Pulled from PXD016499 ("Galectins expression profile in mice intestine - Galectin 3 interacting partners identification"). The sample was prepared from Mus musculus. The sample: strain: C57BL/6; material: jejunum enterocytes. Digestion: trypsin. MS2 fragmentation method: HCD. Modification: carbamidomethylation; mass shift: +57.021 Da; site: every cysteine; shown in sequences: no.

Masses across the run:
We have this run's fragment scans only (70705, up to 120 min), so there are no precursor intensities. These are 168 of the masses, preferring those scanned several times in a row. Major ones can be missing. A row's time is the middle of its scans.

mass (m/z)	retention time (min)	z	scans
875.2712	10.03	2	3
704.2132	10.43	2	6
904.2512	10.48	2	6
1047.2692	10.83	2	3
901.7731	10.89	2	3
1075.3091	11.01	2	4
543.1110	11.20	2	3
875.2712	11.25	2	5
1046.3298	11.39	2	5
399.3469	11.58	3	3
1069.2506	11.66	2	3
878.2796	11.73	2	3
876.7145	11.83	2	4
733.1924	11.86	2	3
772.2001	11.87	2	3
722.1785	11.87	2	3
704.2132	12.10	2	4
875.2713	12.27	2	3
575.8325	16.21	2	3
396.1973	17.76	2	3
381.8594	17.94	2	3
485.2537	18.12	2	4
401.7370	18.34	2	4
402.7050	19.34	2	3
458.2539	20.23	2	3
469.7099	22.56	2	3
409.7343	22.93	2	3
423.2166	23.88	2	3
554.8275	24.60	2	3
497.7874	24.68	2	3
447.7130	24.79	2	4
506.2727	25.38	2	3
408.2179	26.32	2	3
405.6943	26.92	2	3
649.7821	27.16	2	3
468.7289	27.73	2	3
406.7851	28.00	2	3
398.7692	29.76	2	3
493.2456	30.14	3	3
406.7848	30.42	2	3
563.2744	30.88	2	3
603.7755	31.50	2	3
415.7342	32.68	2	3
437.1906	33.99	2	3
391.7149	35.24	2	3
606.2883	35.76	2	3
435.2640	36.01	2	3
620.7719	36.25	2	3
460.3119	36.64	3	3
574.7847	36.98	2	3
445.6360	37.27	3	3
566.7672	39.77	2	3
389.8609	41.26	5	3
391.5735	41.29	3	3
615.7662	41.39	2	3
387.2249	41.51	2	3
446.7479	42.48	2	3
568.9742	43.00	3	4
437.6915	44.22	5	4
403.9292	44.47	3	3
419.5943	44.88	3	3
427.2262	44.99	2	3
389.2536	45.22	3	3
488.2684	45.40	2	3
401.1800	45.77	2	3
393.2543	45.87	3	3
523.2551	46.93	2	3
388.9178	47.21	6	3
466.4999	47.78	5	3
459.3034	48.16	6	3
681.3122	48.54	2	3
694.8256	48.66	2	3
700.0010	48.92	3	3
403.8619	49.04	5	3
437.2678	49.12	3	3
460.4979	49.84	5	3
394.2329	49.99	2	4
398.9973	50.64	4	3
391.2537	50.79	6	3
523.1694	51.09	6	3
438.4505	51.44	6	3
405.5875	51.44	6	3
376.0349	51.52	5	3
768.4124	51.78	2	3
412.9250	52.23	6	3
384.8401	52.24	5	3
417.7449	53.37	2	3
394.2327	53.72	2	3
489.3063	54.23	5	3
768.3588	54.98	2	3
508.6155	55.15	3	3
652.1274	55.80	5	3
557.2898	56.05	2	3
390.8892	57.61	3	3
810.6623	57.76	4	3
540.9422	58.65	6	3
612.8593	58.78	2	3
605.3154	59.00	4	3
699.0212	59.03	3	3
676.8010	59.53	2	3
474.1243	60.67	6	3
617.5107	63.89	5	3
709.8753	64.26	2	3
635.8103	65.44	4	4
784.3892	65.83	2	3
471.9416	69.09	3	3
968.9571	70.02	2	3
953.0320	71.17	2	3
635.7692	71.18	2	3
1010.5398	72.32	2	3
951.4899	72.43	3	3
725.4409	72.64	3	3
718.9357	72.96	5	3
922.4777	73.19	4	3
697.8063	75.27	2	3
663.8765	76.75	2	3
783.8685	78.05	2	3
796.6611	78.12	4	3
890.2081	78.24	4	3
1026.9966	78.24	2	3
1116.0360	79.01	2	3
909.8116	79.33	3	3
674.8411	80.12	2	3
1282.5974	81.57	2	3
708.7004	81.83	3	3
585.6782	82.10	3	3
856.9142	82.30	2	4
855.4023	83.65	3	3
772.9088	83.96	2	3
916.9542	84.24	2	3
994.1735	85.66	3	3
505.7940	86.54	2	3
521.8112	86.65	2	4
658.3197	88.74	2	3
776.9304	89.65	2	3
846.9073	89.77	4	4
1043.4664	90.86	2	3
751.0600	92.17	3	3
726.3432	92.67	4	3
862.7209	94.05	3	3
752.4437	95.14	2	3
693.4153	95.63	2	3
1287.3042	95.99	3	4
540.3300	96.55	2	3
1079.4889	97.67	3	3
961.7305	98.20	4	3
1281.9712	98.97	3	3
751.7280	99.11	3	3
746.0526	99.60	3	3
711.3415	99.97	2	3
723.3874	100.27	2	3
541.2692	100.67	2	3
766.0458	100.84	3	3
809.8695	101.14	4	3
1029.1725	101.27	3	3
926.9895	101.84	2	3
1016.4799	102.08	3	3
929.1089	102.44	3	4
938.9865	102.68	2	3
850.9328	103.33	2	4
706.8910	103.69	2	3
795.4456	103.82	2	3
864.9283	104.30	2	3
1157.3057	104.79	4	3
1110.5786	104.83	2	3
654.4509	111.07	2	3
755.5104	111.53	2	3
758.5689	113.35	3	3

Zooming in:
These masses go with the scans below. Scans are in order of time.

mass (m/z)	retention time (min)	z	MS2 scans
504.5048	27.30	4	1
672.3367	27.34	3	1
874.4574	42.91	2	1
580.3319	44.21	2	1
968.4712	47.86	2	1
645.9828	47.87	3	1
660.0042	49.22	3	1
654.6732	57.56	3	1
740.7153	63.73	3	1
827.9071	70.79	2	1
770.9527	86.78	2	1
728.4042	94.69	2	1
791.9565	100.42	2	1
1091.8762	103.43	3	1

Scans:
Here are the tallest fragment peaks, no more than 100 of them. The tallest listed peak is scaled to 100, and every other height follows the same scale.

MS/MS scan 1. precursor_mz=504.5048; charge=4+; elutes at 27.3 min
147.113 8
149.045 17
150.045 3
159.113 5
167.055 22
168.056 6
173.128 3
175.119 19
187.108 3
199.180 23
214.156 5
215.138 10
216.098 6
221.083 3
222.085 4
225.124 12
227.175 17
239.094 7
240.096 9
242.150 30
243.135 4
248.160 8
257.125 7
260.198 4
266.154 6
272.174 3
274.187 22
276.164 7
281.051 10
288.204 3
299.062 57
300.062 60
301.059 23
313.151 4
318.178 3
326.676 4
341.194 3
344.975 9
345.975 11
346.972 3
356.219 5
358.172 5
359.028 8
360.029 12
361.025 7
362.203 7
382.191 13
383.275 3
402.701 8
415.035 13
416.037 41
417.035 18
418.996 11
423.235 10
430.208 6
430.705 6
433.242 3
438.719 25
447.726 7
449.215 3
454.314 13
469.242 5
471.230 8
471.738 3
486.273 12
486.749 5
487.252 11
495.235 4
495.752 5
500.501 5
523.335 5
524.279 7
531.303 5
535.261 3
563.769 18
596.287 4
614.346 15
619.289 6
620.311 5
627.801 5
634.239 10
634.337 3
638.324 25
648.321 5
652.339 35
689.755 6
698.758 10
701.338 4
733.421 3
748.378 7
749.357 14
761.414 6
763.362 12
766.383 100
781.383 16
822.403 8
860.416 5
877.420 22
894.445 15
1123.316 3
Annotated peaks:
175.119 → y1
266.154 → y4^2
383.275 → b3
402.701 → y7^2
454.314 → b4
471.230 → y8^2
531.303 → y4
535.261 → y9^2
563.769 → y10^2
614.346 → b5
619.289 → y11-NH3^2
620.311 → y16^3
627.801 → y11^2
701.338 → y12^2
733.421 → a6
761.414 → b6
Top candidate: RLIACFQGQHGTDAERR, 0.90
Likely also present: IQQNTFTR/2 at m/z 504.27, with b2 242.150, y2 276.164, y3 423.235, y4 524.279, y5 638.324, y6 766.383, y7 894.445

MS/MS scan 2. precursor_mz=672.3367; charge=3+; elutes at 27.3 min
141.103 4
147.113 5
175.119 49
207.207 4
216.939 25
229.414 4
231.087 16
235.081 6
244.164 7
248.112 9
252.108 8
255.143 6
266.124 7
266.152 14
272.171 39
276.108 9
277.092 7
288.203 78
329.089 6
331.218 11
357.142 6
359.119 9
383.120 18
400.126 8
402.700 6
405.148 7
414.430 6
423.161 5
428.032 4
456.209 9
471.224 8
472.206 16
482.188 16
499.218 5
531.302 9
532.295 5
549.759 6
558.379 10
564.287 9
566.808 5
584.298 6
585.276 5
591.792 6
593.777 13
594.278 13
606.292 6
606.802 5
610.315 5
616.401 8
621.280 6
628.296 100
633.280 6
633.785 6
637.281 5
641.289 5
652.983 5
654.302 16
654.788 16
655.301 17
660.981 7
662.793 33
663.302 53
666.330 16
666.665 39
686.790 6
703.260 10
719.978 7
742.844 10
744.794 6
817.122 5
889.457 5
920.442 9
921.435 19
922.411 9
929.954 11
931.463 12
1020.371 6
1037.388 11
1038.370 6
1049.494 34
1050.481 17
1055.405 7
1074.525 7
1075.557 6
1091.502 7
The same neutral mass as scan 1, in a different charge state and at about the same time. The peaks in common include that scan's y1, y4, y4^2, y7^2 and y8^2.
Annotated peaks:
175.119 → y1
266.152 → y4^2
331.218 → y2
402.700 → y7^2
471.224 → y8^2
531.302 → y4
666.330 → prec-H2O^3
666.665 → prec-NH3^3
742.844 → b13^2
889.457 → b7
921.435 → y16-NH3^2
929.954 → y16^2
Top candidate: RLIACFQGQHGTDAERR, 0.90

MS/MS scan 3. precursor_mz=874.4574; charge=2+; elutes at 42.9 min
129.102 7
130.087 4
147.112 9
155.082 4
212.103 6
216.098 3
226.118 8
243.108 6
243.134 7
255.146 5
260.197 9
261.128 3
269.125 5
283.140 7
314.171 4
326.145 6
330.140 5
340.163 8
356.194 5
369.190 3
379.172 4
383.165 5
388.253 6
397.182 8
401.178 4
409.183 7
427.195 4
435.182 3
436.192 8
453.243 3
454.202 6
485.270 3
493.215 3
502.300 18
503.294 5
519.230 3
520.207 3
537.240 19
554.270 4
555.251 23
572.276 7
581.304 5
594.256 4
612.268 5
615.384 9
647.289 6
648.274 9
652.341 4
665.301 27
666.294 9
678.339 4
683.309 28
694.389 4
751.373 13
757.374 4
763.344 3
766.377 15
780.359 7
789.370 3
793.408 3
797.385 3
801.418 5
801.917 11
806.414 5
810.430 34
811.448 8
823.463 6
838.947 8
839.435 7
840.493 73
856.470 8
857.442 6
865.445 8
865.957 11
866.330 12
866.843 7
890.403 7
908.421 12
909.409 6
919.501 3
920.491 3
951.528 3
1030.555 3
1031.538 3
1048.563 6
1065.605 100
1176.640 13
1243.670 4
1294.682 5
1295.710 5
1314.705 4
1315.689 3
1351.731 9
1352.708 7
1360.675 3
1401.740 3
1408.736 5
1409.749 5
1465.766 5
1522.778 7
Annotated peaks:
129.102 → y1-H2O
130.087 → y1-NH3
147.112 → y1
155.082 → int(GP)
212.103 → int(GPG)
216.098 → int(GGT)
226.118 → b3
243.108 → int(NQ)
255.146 → a4
260.197 → y2
269.125 → int(GPGG)
283.140 → b4
326.145 → int(PGGGG)
340.163 → b5
356.194 → int(QLN)
369.190 → a6
379.172 → b6-H2O
388.253 → y3
397.182 → b6
427.195 → int(PGGGGT)
436.192 → b7-H2O
453.243 → int(PQLN)
454.202 → b7
485.270 → y4-NH3
502.300 → y4
537.240 → b8-H2O
555.251 → b8
581.304 → int(PQLNQ)
615.384 → y5
665.301 → b9-H2O
666.294 → b9-NH3
683.309 → b9
694.389 → int(PQLNQL)
763.344 → b10-NH3
780.359 → b10
801.418 → y16-H2O^2
801.917 → y16-NH3^2
810.430 → y16^2
823.463 → y7-NH3
838.947 → y17^2
840.493 → y7
865.445 → prec-H2O^2
865.957 → prec-NH3^2
890.403 → b11-H2O
908.421 → b11
951.528 → y8-NH3
1048.563 → y9-NH3
1065.605 → y9
1176.640 → y10-NH3
1351.731 → y12
1360.675 → b15
1408.736 → y13
1409.749 → y13 isotope
1465.766 → y14
1522.778 → y15
Top candidate: AGPGGGGTQPQPQLNQLK, 0.99

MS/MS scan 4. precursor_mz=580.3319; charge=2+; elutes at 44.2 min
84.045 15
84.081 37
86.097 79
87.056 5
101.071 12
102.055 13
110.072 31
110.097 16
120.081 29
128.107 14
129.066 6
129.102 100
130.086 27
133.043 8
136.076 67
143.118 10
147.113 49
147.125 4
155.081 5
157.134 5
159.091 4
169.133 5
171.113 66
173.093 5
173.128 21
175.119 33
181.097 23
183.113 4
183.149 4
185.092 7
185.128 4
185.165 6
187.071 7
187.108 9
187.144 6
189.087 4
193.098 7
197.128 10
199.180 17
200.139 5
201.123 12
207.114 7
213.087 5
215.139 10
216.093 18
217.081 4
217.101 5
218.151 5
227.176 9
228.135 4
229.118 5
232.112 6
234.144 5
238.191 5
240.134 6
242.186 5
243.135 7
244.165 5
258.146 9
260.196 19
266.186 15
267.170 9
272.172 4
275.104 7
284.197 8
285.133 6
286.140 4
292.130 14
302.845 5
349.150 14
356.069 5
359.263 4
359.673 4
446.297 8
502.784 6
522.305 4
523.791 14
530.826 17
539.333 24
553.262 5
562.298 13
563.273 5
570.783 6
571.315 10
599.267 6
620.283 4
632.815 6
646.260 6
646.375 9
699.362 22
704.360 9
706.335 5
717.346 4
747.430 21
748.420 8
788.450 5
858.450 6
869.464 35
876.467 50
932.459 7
Annotated peaks:
84.045 → immonium E-H2O
84.081 → immonium K-NH3
86.097 → immonium L/I
102.055 → immonium E
128.107 → a1
129.102 → y1-H2O
130.086 → y1-NH3
147.113 → y1
242.186 → y2-H2O
260.196 → y2
266.186 → b2-H2O
267.170 → b2-NH3
284.197 → b2
359.263 → y3
446.297 → y4
502.784 → y9^2
646.375 → y6
747.430 → y7
858.450 → y8-H2O
876.467 → y8
Top candidate: [+42.0106]-LKETAESVLK, 0.85

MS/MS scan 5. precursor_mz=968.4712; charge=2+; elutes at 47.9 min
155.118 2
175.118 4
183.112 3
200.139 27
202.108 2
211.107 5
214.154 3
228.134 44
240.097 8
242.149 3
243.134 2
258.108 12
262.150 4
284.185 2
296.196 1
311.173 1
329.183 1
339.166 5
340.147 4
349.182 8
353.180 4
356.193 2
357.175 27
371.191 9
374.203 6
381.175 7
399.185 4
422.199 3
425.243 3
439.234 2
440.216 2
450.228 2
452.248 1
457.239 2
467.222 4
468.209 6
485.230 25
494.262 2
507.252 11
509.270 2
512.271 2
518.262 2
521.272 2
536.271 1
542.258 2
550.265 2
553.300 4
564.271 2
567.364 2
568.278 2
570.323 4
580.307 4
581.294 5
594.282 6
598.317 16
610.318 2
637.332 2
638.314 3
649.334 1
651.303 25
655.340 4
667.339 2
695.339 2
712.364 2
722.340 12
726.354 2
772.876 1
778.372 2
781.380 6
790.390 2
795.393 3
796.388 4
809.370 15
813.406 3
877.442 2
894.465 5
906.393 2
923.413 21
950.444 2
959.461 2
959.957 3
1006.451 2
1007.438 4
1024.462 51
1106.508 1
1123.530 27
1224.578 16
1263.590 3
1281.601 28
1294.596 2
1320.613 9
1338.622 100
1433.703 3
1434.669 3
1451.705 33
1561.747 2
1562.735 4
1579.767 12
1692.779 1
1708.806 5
Annotated peaks:
175.118 → y1
200.139 → a2
211.107 → b2-NH3
214.154 → int(QL-CO)
228.134 → b2
240.097 → int(EQ-H2O)
242.149 → int(QL)
243.134 → int(LE)
258.108 → int(EQ)
262.150 → y2
329.183 → a3
339.166 → b3-H2O
340.147 → b3-NH3
349.182 → y3
353.180 → int(LEQ-H2O)
356.193 → int(QLGG)
357.175 → b3
371.191 → int(LEQ)
450.228 → y4
457.239 → a4
467.222 → b4-H2O
468.209 → b4-NH3
485.230 → b4
507.252 → y5
570.323 → a5
580.307 → b5-H2O
581.294 → b5-NH3
594.282 → y6
598.317 → b5
637.332 → b6-H2O
638.314 → b6-NH3
651.303 → y7
655.340 → b6
695.339 → b7-NH3
712.364 → b7
722.340 → y8
726.354 → y16^2
781.380 → y17-H2O^2
790.390 → y17^2
795.393 → b8-H2O
796.388 → b8-NH3
809.370 → y9
813.406 → b8
894.465 → b9-H2O
906.393 → y10-NH3
923.413 → y10
959.461 → prec-H2O^2
959.957 → prec-NH3^2
1006.451 → y11-H2O
1007.438 → y11-NH3
1024.462 → y11
1106.508 → y12-NH3
1123.530 → y12
1224.578 → y13
1263.590 → y14-H2O
1281.601 → y14
1320.613 → y15-H2O
1338.622 → y15
1433.703 → y16-H2O
1434.669 → y16-NH3
1451.705 → y16
1561.747 → y17-H2O
1562.735 → y17-NH3
1579.767 → y17
1708.806 → y18
Top candidate: NLEQLGGTVTNSAGSGTSSR, 0.99

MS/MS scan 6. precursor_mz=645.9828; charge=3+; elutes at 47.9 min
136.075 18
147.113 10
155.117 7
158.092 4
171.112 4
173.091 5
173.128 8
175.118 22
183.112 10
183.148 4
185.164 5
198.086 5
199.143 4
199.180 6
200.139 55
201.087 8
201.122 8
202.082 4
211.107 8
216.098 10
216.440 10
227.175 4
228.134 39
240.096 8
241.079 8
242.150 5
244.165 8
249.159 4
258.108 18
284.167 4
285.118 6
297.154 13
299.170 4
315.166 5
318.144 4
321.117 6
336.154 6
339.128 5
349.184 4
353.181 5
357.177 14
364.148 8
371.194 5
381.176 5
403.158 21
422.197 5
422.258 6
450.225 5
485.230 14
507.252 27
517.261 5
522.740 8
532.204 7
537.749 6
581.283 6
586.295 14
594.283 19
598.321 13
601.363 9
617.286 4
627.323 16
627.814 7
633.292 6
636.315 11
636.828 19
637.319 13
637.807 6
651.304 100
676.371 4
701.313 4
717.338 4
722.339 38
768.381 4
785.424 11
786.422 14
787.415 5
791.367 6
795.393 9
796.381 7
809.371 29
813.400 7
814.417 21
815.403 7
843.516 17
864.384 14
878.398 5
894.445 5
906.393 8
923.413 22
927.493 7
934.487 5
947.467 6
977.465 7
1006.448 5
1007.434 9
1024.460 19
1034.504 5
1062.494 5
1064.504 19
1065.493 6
Same neutral mass as scan 5, at another charge and at about the same time. Shared peaks include that scan's y4, y5, y6, y7, y8, y9, y10 and y11.
Annotated peaks:
158.092 → y1-NH3
171.112 → int(LG)
173.128 → int(TV-CO)
175.118 → y1
183.112 → int(TV-H2O)
198.086 → int(TN-H2O)
200.139 → a2
201.122 → int(TV)
202.082 → int(NS)
211.107 → b2-NH3
216.098 → int(TN)
228.134 → b2
240.096 → int(EQ-H2O)
242.150 → int(QL)
258.108 → int(EQ)
297.154 → int(VTN-H2O)
299.170 → int(QLG)
315.166 → int(VTN)
349.184 → y3
353.181 → int(LEQ-H2O)
357.177 → b3
371.194 → int(LEQ)
450.225 → y4
485.230 → b4
507.252 → y5
581.283 → b5-NH3
594.283 → y6
598.321 → b5
633.292 → y7-H2O
637.319 → b6-H2O
651.304 → y7
722.339 → y8
791.367 → y9-H2O
795.393 → b8-H2O
796.381 → b8-NH3
809.371 → y9
813.400 → b8
906.393 → y10-NH3
923.413 → y10
1006.448 → y11-H2O
1007.434 → y11-NH3
1024.460 → y11
Top candidate: NLEQLGGTVTNSAGSGTSSR, 0.99

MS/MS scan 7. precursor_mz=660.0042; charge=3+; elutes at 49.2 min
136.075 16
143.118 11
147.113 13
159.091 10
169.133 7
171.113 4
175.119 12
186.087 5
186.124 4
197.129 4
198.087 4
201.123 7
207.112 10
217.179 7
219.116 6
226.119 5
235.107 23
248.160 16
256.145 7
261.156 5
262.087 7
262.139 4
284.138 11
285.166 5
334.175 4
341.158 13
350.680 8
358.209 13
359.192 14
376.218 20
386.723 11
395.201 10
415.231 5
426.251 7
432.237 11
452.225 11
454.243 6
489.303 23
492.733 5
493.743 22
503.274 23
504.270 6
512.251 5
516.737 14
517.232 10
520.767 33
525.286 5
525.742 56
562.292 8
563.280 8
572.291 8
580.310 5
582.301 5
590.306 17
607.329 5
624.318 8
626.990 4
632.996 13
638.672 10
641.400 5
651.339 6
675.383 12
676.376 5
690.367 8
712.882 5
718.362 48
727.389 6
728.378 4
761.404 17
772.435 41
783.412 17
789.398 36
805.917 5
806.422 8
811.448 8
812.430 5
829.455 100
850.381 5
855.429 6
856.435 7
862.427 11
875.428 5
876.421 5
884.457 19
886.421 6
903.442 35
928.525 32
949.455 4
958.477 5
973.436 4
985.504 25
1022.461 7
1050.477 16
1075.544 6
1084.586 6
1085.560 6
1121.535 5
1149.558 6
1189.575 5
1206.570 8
Annotated peaks:
147.113 → y1
159.091 → immonium W
186.087 → int(AN)
248.160 → y2
256.145 → int(PW-CO)
262.087 → int(NM[+15.9949])
284.138 → int(PW)
285.166 → b2
341.158 → int(GPW)
350.680 → b6-H2O^2
358.209 → y3-H2O
359.192 → y3-NH3
376.218 → y3
386.723 → y6^2
395.201 → b7^2
415.231 → y7^2
432.237 → b3
452.225 → b8^2
454.243 → int(GPWI)
489.303 → y4
503.274 → b4
516.737 → b9-H2O^2
517.232 → b9-NH3^2
525.286 → int(PWIQ)
525.742 → b9^2
572.291 → b5-H2O
590.306 → b5
638.672 → prec-CH4SO^3
675.383 → y5
690.367 → a6
718.362 → b6
761.404 → a7
772.435 → y6
789.398 → b7
811.448 → y7-H2O
812.430 → y7-NH3
829.455 → y7
886.421 → b8-NH3
903.442 → b8
928.525 → y8
1050.477 → b9
1206.570 → b11
Top candidate: RQFASQANM[+15.9949]VGPWIQTK, 0.99

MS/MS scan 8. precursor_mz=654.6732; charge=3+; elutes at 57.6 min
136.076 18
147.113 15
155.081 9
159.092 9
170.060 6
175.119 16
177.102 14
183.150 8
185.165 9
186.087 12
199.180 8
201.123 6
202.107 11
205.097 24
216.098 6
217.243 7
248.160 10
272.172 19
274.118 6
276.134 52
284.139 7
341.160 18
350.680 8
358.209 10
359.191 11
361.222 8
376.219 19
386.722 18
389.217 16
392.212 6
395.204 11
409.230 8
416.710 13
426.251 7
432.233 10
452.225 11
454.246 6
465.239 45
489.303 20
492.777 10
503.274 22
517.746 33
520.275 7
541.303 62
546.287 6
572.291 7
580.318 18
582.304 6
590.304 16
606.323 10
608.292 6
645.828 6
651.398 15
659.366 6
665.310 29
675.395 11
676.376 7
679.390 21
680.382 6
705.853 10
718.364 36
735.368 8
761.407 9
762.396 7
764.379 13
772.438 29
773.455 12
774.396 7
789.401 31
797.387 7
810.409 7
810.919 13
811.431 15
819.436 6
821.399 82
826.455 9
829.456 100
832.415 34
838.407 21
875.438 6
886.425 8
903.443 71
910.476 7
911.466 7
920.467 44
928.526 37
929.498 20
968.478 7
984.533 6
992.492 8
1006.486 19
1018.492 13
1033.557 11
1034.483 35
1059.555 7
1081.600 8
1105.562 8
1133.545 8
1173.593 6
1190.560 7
Relative to scan 7, the neutral mass is about 15.99 Da lighter. Shared peaks include that scan's y1, y2, y3, y4, y6, y6^2, y7 and y8. Shifted by that mass, divided by the ion's charge: that scan's b9 to 1034.483, b9^2 to 517.746.
Annotated peaks:
147.113 → y1
159.092 → immonium W
248.160 → y2
341.160 → int(GPW)
350.680 → b6-H2O^2
358.209 → y3-H2O
359.191 → y3-NH3
376.219 → y3
386.722 → y6^2
395.204 → b7^2
432.233 → b3
452.225 → b8^2
454.246 → int(GPWI)
489.303 → y4
503.274 → b4
517.746 → b9^2
572.291 → b5-H2O
590.304 → b5
718.364 → b6
761.407 → a7
772.438 → y6
789.401 → b7
829.456 → y7
903.443 → b8
928.526 → y8
1006.486 → a9
1034.483 → b9
1105.562 → a10
1133.545 → b10
Top candidate: RQFASQANMVGPWIQTK, 0.99
Likely also present: GFALVGVGSEASSK/2 at m/z 654.84, with b2 205.097, b3 276.134, b4 389.217, y4 392.212, y6 608.292, y7 665.310, y8 764.379, y9 821.399, y10 920.467, y11 1033.557

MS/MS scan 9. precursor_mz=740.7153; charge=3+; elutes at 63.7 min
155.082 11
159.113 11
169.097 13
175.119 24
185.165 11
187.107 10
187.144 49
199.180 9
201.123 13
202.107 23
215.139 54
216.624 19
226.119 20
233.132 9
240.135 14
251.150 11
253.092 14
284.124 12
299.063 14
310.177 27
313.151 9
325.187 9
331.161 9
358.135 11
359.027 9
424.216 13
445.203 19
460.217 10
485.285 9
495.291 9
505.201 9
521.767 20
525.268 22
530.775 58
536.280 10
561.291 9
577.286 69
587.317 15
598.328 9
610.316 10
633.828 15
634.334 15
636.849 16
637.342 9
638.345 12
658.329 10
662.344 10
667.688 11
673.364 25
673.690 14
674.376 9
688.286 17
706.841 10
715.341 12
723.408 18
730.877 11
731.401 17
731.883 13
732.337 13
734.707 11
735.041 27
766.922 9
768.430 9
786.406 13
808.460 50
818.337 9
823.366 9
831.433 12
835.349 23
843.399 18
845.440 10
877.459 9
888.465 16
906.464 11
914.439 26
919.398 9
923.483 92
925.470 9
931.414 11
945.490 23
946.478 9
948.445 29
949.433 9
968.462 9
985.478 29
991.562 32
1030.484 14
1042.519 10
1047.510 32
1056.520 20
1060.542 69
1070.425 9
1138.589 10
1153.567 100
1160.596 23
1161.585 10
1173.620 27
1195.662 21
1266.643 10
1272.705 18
Annotated peaks:
187.144 → int(IT-CO)
215.139 → int(IT)
251.150 → int(IH)
253.092 → int(HN[+0.9840])
310.177 → y2
313.151 → b3-H2O
331.161 → b3
358.135 → int(NNE)
424.216 → y3
445.203 → b4
505.201 → int(NNEF)
521.767 → y9-H2O^2
525.268 → y4
530.775 → y9^2
587.317 → y10^2
636.849 → y11^2
638.345 → y5
673.364 → y17^3
688.286 → b6
706.841 → b12^2
734.707 → prec-H2O^3
735.041 → prec-NH3^3
766.922 → y13^2
808.460 → y7
818.337 → b7-NH3
831.433 → y14^2
835.349 → b7
888.465 → y15^2
906.464 → y8-NH3
923.483 → y8
931.414 → b8-NH3
945.490 → y16^2
948.445 → b8
1030.484 → b9-NH3
1042.519 → y9-H2O
1047.510 → b9
1060.542 → y9
1160.596 → b10
1173.620 → y10
1272.705 → y11
Top candidate: SDKNNEFIVIHN[+0.9840]GIITNYK, 0.99

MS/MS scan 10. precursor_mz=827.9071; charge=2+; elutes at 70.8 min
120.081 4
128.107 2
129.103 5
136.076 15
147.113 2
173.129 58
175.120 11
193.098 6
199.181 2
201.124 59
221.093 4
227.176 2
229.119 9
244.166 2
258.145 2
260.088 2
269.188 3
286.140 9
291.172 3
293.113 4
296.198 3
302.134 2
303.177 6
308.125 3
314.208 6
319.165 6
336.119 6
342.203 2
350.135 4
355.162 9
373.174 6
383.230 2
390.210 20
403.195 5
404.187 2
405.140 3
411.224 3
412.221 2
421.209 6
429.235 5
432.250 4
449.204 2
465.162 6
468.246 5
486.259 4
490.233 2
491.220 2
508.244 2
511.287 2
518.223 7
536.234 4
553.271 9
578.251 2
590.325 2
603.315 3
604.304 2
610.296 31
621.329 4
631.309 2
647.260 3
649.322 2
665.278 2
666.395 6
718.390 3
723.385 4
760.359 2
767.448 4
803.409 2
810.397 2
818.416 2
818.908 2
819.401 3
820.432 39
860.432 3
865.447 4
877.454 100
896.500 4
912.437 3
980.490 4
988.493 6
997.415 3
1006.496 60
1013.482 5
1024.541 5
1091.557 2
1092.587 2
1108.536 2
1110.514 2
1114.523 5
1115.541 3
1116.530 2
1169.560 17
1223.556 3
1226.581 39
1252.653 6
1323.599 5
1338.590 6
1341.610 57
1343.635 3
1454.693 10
Annotated peaks:
136.076 → immonium Y
173.129 → a2
175.120 → y1
193.098 → int(GY-CO)
199.181 → int(LI-CO)
201.124 → b2
221.093 → int(GY)
227.176 → int(LI)
229.119 → int(ID)
286.140 → int(IDG)
293.113 → int(YE)
296.198 → b3-H2O
303.177 → y2
308.125 → int(GYS)
314.208 → b3
336.119 → int(DGY)
342.203 → int(LID)
350.135 → int(GYE)
390.210 → y3
411.224 → b4-H2O
421.209 → int(LGYS)
429.235 → b4
449.204 → int(IDGY)
465.162 → int(DGYE)
468.246 → b5-H2O
486.259 → b5
553.271 → y4
610.296 → y5
621.329 → a6
631.309 → b6-H2O
649.322 → b6
723.385 → y6
760.359 → b7-H2O
803.409 → y7-NH3
818.908 → prec-H2O^2
819.401 → prec-NH3^2
820.432 → y7
860.432 → y8-NH3
877.454 → y8
988.493 → y9-H2O
1006.496 → y9
1169.560 → y10
1226.581 → y11
1323.599 → y12-H2O
1341.610 → y12
1454.693 → y13
Top candidate: SLIDGYEGPLGYSQR, 0.99

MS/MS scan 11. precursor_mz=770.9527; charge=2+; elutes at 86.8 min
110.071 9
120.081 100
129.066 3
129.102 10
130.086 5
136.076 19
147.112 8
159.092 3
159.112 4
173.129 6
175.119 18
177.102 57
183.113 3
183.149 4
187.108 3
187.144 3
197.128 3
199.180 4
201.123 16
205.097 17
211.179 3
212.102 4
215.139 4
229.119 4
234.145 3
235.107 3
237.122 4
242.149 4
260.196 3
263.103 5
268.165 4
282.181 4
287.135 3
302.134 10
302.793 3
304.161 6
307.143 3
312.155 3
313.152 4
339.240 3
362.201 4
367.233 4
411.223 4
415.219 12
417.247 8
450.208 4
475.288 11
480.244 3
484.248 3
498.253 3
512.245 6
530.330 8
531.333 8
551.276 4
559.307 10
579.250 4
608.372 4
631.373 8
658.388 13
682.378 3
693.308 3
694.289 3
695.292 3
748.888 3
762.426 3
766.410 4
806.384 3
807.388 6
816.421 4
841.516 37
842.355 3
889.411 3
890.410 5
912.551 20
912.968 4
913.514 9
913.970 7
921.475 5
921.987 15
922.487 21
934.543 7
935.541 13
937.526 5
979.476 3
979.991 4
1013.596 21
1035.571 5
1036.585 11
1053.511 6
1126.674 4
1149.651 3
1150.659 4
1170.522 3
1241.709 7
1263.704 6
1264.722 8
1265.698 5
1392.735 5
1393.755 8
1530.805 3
Annotated peaks:
129.102 → y1-H2O
130.086 → y1-NH3
147.112 → y1
173.129 → a2
183.113 → b2-H2O
201.123 → b2
234.145 → y2
268.165 → int(PLG)
282.181 → b3-H2O
302.134 → int(SVD)
362.201 → y3
367.233 → int(PLGV)
415.219 → b4
475.288 → y4
608.372 → int(PLGVLQ)
631.373 → y6
682.378 → b7-H2O
762.426 → prec-NH3^2
841.516 → y8
912.551 → y9
1013.596 → y10
1126.674 → y11
1241.709 → y12
Top candidate: LSVDLTAPLGVLQSK, 0.99

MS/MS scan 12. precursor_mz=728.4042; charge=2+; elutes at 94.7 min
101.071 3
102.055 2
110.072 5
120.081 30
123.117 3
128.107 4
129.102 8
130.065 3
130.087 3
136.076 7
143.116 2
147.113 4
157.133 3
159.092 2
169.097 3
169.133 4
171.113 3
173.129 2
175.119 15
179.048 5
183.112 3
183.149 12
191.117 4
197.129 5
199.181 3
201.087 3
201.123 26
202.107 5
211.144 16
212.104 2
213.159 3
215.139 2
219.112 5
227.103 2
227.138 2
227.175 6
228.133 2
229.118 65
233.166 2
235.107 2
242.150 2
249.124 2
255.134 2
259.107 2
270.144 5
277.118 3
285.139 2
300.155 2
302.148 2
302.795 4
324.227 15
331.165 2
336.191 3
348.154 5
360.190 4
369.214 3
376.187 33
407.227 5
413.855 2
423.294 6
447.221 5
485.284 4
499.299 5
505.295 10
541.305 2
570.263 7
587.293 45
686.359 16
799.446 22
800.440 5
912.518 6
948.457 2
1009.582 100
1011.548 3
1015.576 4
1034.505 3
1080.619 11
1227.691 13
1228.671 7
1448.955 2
Annotated peaks:
102.055 → immonium E
120.081 → immonium F
159.092 → immonium W
169.097 → int(AP)
169.133 → int(VP-CO)
175.119 → y1
183.149 → int(PL-CO)
191.117 → int(FA-CO)
197.129 → int(VP)
199.181 → int(LL-CO)
201.123 → a2
211.144 → int(PL)
213.159 → int(LV)
219.112 → int(FA)
227.175 → int(LL)
229.118 → b2
249.124 → int(EF-CO)
259.107 → int(EF-H2O)
277.118 → int(EF)
324.227 → int(PLL)
348.154 → int(EFA)
376.187 → b3
423.294 → int(PLLV)
447.221 → b4
505.295 → y8^2
570.263 → y4-NH3
587.293 → y4
686.359 → y5
799.446 → y6
1009.582 → y8
1080.619 → y9
1227.691 → y10
Top candidate: VEFAPLLVPWER, 0.99

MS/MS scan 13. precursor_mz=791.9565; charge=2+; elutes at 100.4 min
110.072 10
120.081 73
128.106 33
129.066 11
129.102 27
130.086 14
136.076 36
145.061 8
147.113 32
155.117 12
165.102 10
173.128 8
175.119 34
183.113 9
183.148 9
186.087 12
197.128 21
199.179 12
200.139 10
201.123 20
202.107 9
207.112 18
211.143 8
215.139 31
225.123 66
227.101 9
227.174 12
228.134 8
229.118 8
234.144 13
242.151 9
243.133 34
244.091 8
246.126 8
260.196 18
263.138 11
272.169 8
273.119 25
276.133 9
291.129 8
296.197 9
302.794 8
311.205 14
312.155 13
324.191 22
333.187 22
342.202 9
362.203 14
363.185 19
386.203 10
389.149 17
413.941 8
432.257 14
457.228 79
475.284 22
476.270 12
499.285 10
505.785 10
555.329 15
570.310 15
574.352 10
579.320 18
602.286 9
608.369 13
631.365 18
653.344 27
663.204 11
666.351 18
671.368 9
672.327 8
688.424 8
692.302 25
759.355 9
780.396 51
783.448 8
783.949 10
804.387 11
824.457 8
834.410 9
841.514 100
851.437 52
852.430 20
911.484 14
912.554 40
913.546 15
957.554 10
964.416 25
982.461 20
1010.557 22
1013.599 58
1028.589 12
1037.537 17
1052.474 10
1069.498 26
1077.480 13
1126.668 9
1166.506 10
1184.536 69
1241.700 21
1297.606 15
Against scan 11, the neutral mass is about 42.01 Da heavier. Shared peaks include that scan's y3, y4, y6, y8, y9, y10, y11 and y12. Shifted by that mass: that scan's b2 to 243.133, b4 to 457.228.
Annotated peaks:
128.106 → a1
129.102 → y1-H2O
130.086 → y1-NH3
147.113 → y1
215.139 → a2
225.123 → b2-H2O
234.144 → y2
243.133 → b2
324.191 → b3-H2O
342.202 → b3
362.203 → y3
457.228 → b4
475.284 → y4
555.329 → y11-NH3^2
570.310 → b5
574.352 → y5
631.365 → y6
653.344 → b6-H2O
671.368 → b6
783.448 → prec-NH3^2
783.949 → prec-NH3^2 isotope
841.514 → y8
912.554 → y9
1013.599 → y10
1126.668 → y11
1241.700 → y12
Top candidate: [+42.0106]-LSVDLTAPLGVLQSK, 0.85

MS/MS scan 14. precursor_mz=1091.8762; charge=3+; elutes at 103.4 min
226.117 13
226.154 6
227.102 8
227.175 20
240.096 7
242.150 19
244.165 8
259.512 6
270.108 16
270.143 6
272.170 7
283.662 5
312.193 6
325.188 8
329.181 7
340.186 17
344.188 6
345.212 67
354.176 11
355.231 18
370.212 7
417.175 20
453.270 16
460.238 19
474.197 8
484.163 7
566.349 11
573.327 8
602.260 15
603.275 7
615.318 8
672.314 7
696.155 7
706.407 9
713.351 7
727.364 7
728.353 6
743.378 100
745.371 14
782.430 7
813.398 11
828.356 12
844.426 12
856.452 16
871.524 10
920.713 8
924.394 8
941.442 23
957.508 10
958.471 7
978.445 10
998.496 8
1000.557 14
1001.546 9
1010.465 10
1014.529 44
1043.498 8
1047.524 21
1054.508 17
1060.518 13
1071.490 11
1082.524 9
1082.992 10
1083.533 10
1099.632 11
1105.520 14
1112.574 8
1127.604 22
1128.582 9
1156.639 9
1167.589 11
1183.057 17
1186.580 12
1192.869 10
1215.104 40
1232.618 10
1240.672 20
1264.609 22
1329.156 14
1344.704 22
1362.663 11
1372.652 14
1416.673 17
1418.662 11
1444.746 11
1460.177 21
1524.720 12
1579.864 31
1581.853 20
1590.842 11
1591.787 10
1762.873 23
Annotated peaks:
227.175 → b2
329.181 → int(LQS)
345.212 → y3
355.231 → b3
460.238 → y4
474.197 → int(NMVE)
573.327 → y5
727.364 → b7-H2O
728.353 → b7-NH3
745.371 → b7
844.426 → b8
871.524 → y8
1000.557 → y9
1047.524 → y19^2
1099.632 → y10
1186.580 → y21^2
1215.104 → y22^2
1232.618 → y23-CH4SO^2
1264.609 → y23^2
1329.156 → y24^2
1344.704 → y12
1372.652 → y25^2
1590.842 → y14
1762.873 → y16
Top candidate: ILQSSSEVGYDAM[+15.9949]LGDFVNMVEKGIIDPTK via the M+1 peak, 0.98

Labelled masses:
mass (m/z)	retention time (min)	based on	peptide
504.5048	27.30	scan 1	RLIACFQGQHGTDAERR
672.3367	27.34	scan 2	RLIACFQGQHGTDAERR
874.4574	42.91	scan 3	AGPGGGGTQPQPQLNQLK
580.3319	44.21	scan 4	[+42.0106]-LKETAESVLK
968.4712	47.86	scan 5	NLEQLGGTVTNSAGSGTSSR
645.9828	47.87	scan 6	NLEQLGGTVTNSAGSGTSSR
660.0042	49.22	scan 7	RQFASQANM[+15.9949]VGPWIQTK
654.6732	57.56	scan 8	RQFASQANMVGPWIQTK
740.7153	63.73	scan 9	SDKNNEFIVIHN[+0.9840]GIITNYK
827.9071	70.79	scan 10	SLIDGYEGPLGYSQR
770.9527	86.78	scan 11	LSVDLTAPLGVLQSK
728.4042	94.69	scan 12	VEFAPLLVPWER
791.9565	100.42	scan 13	[+42.0106]-LSVDLTAPLGVLQSK
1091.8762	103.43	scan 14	ILQSSSEVGYDAM[+15.9949]LGDFVNMVEKGIIDPTK via the M+1 peak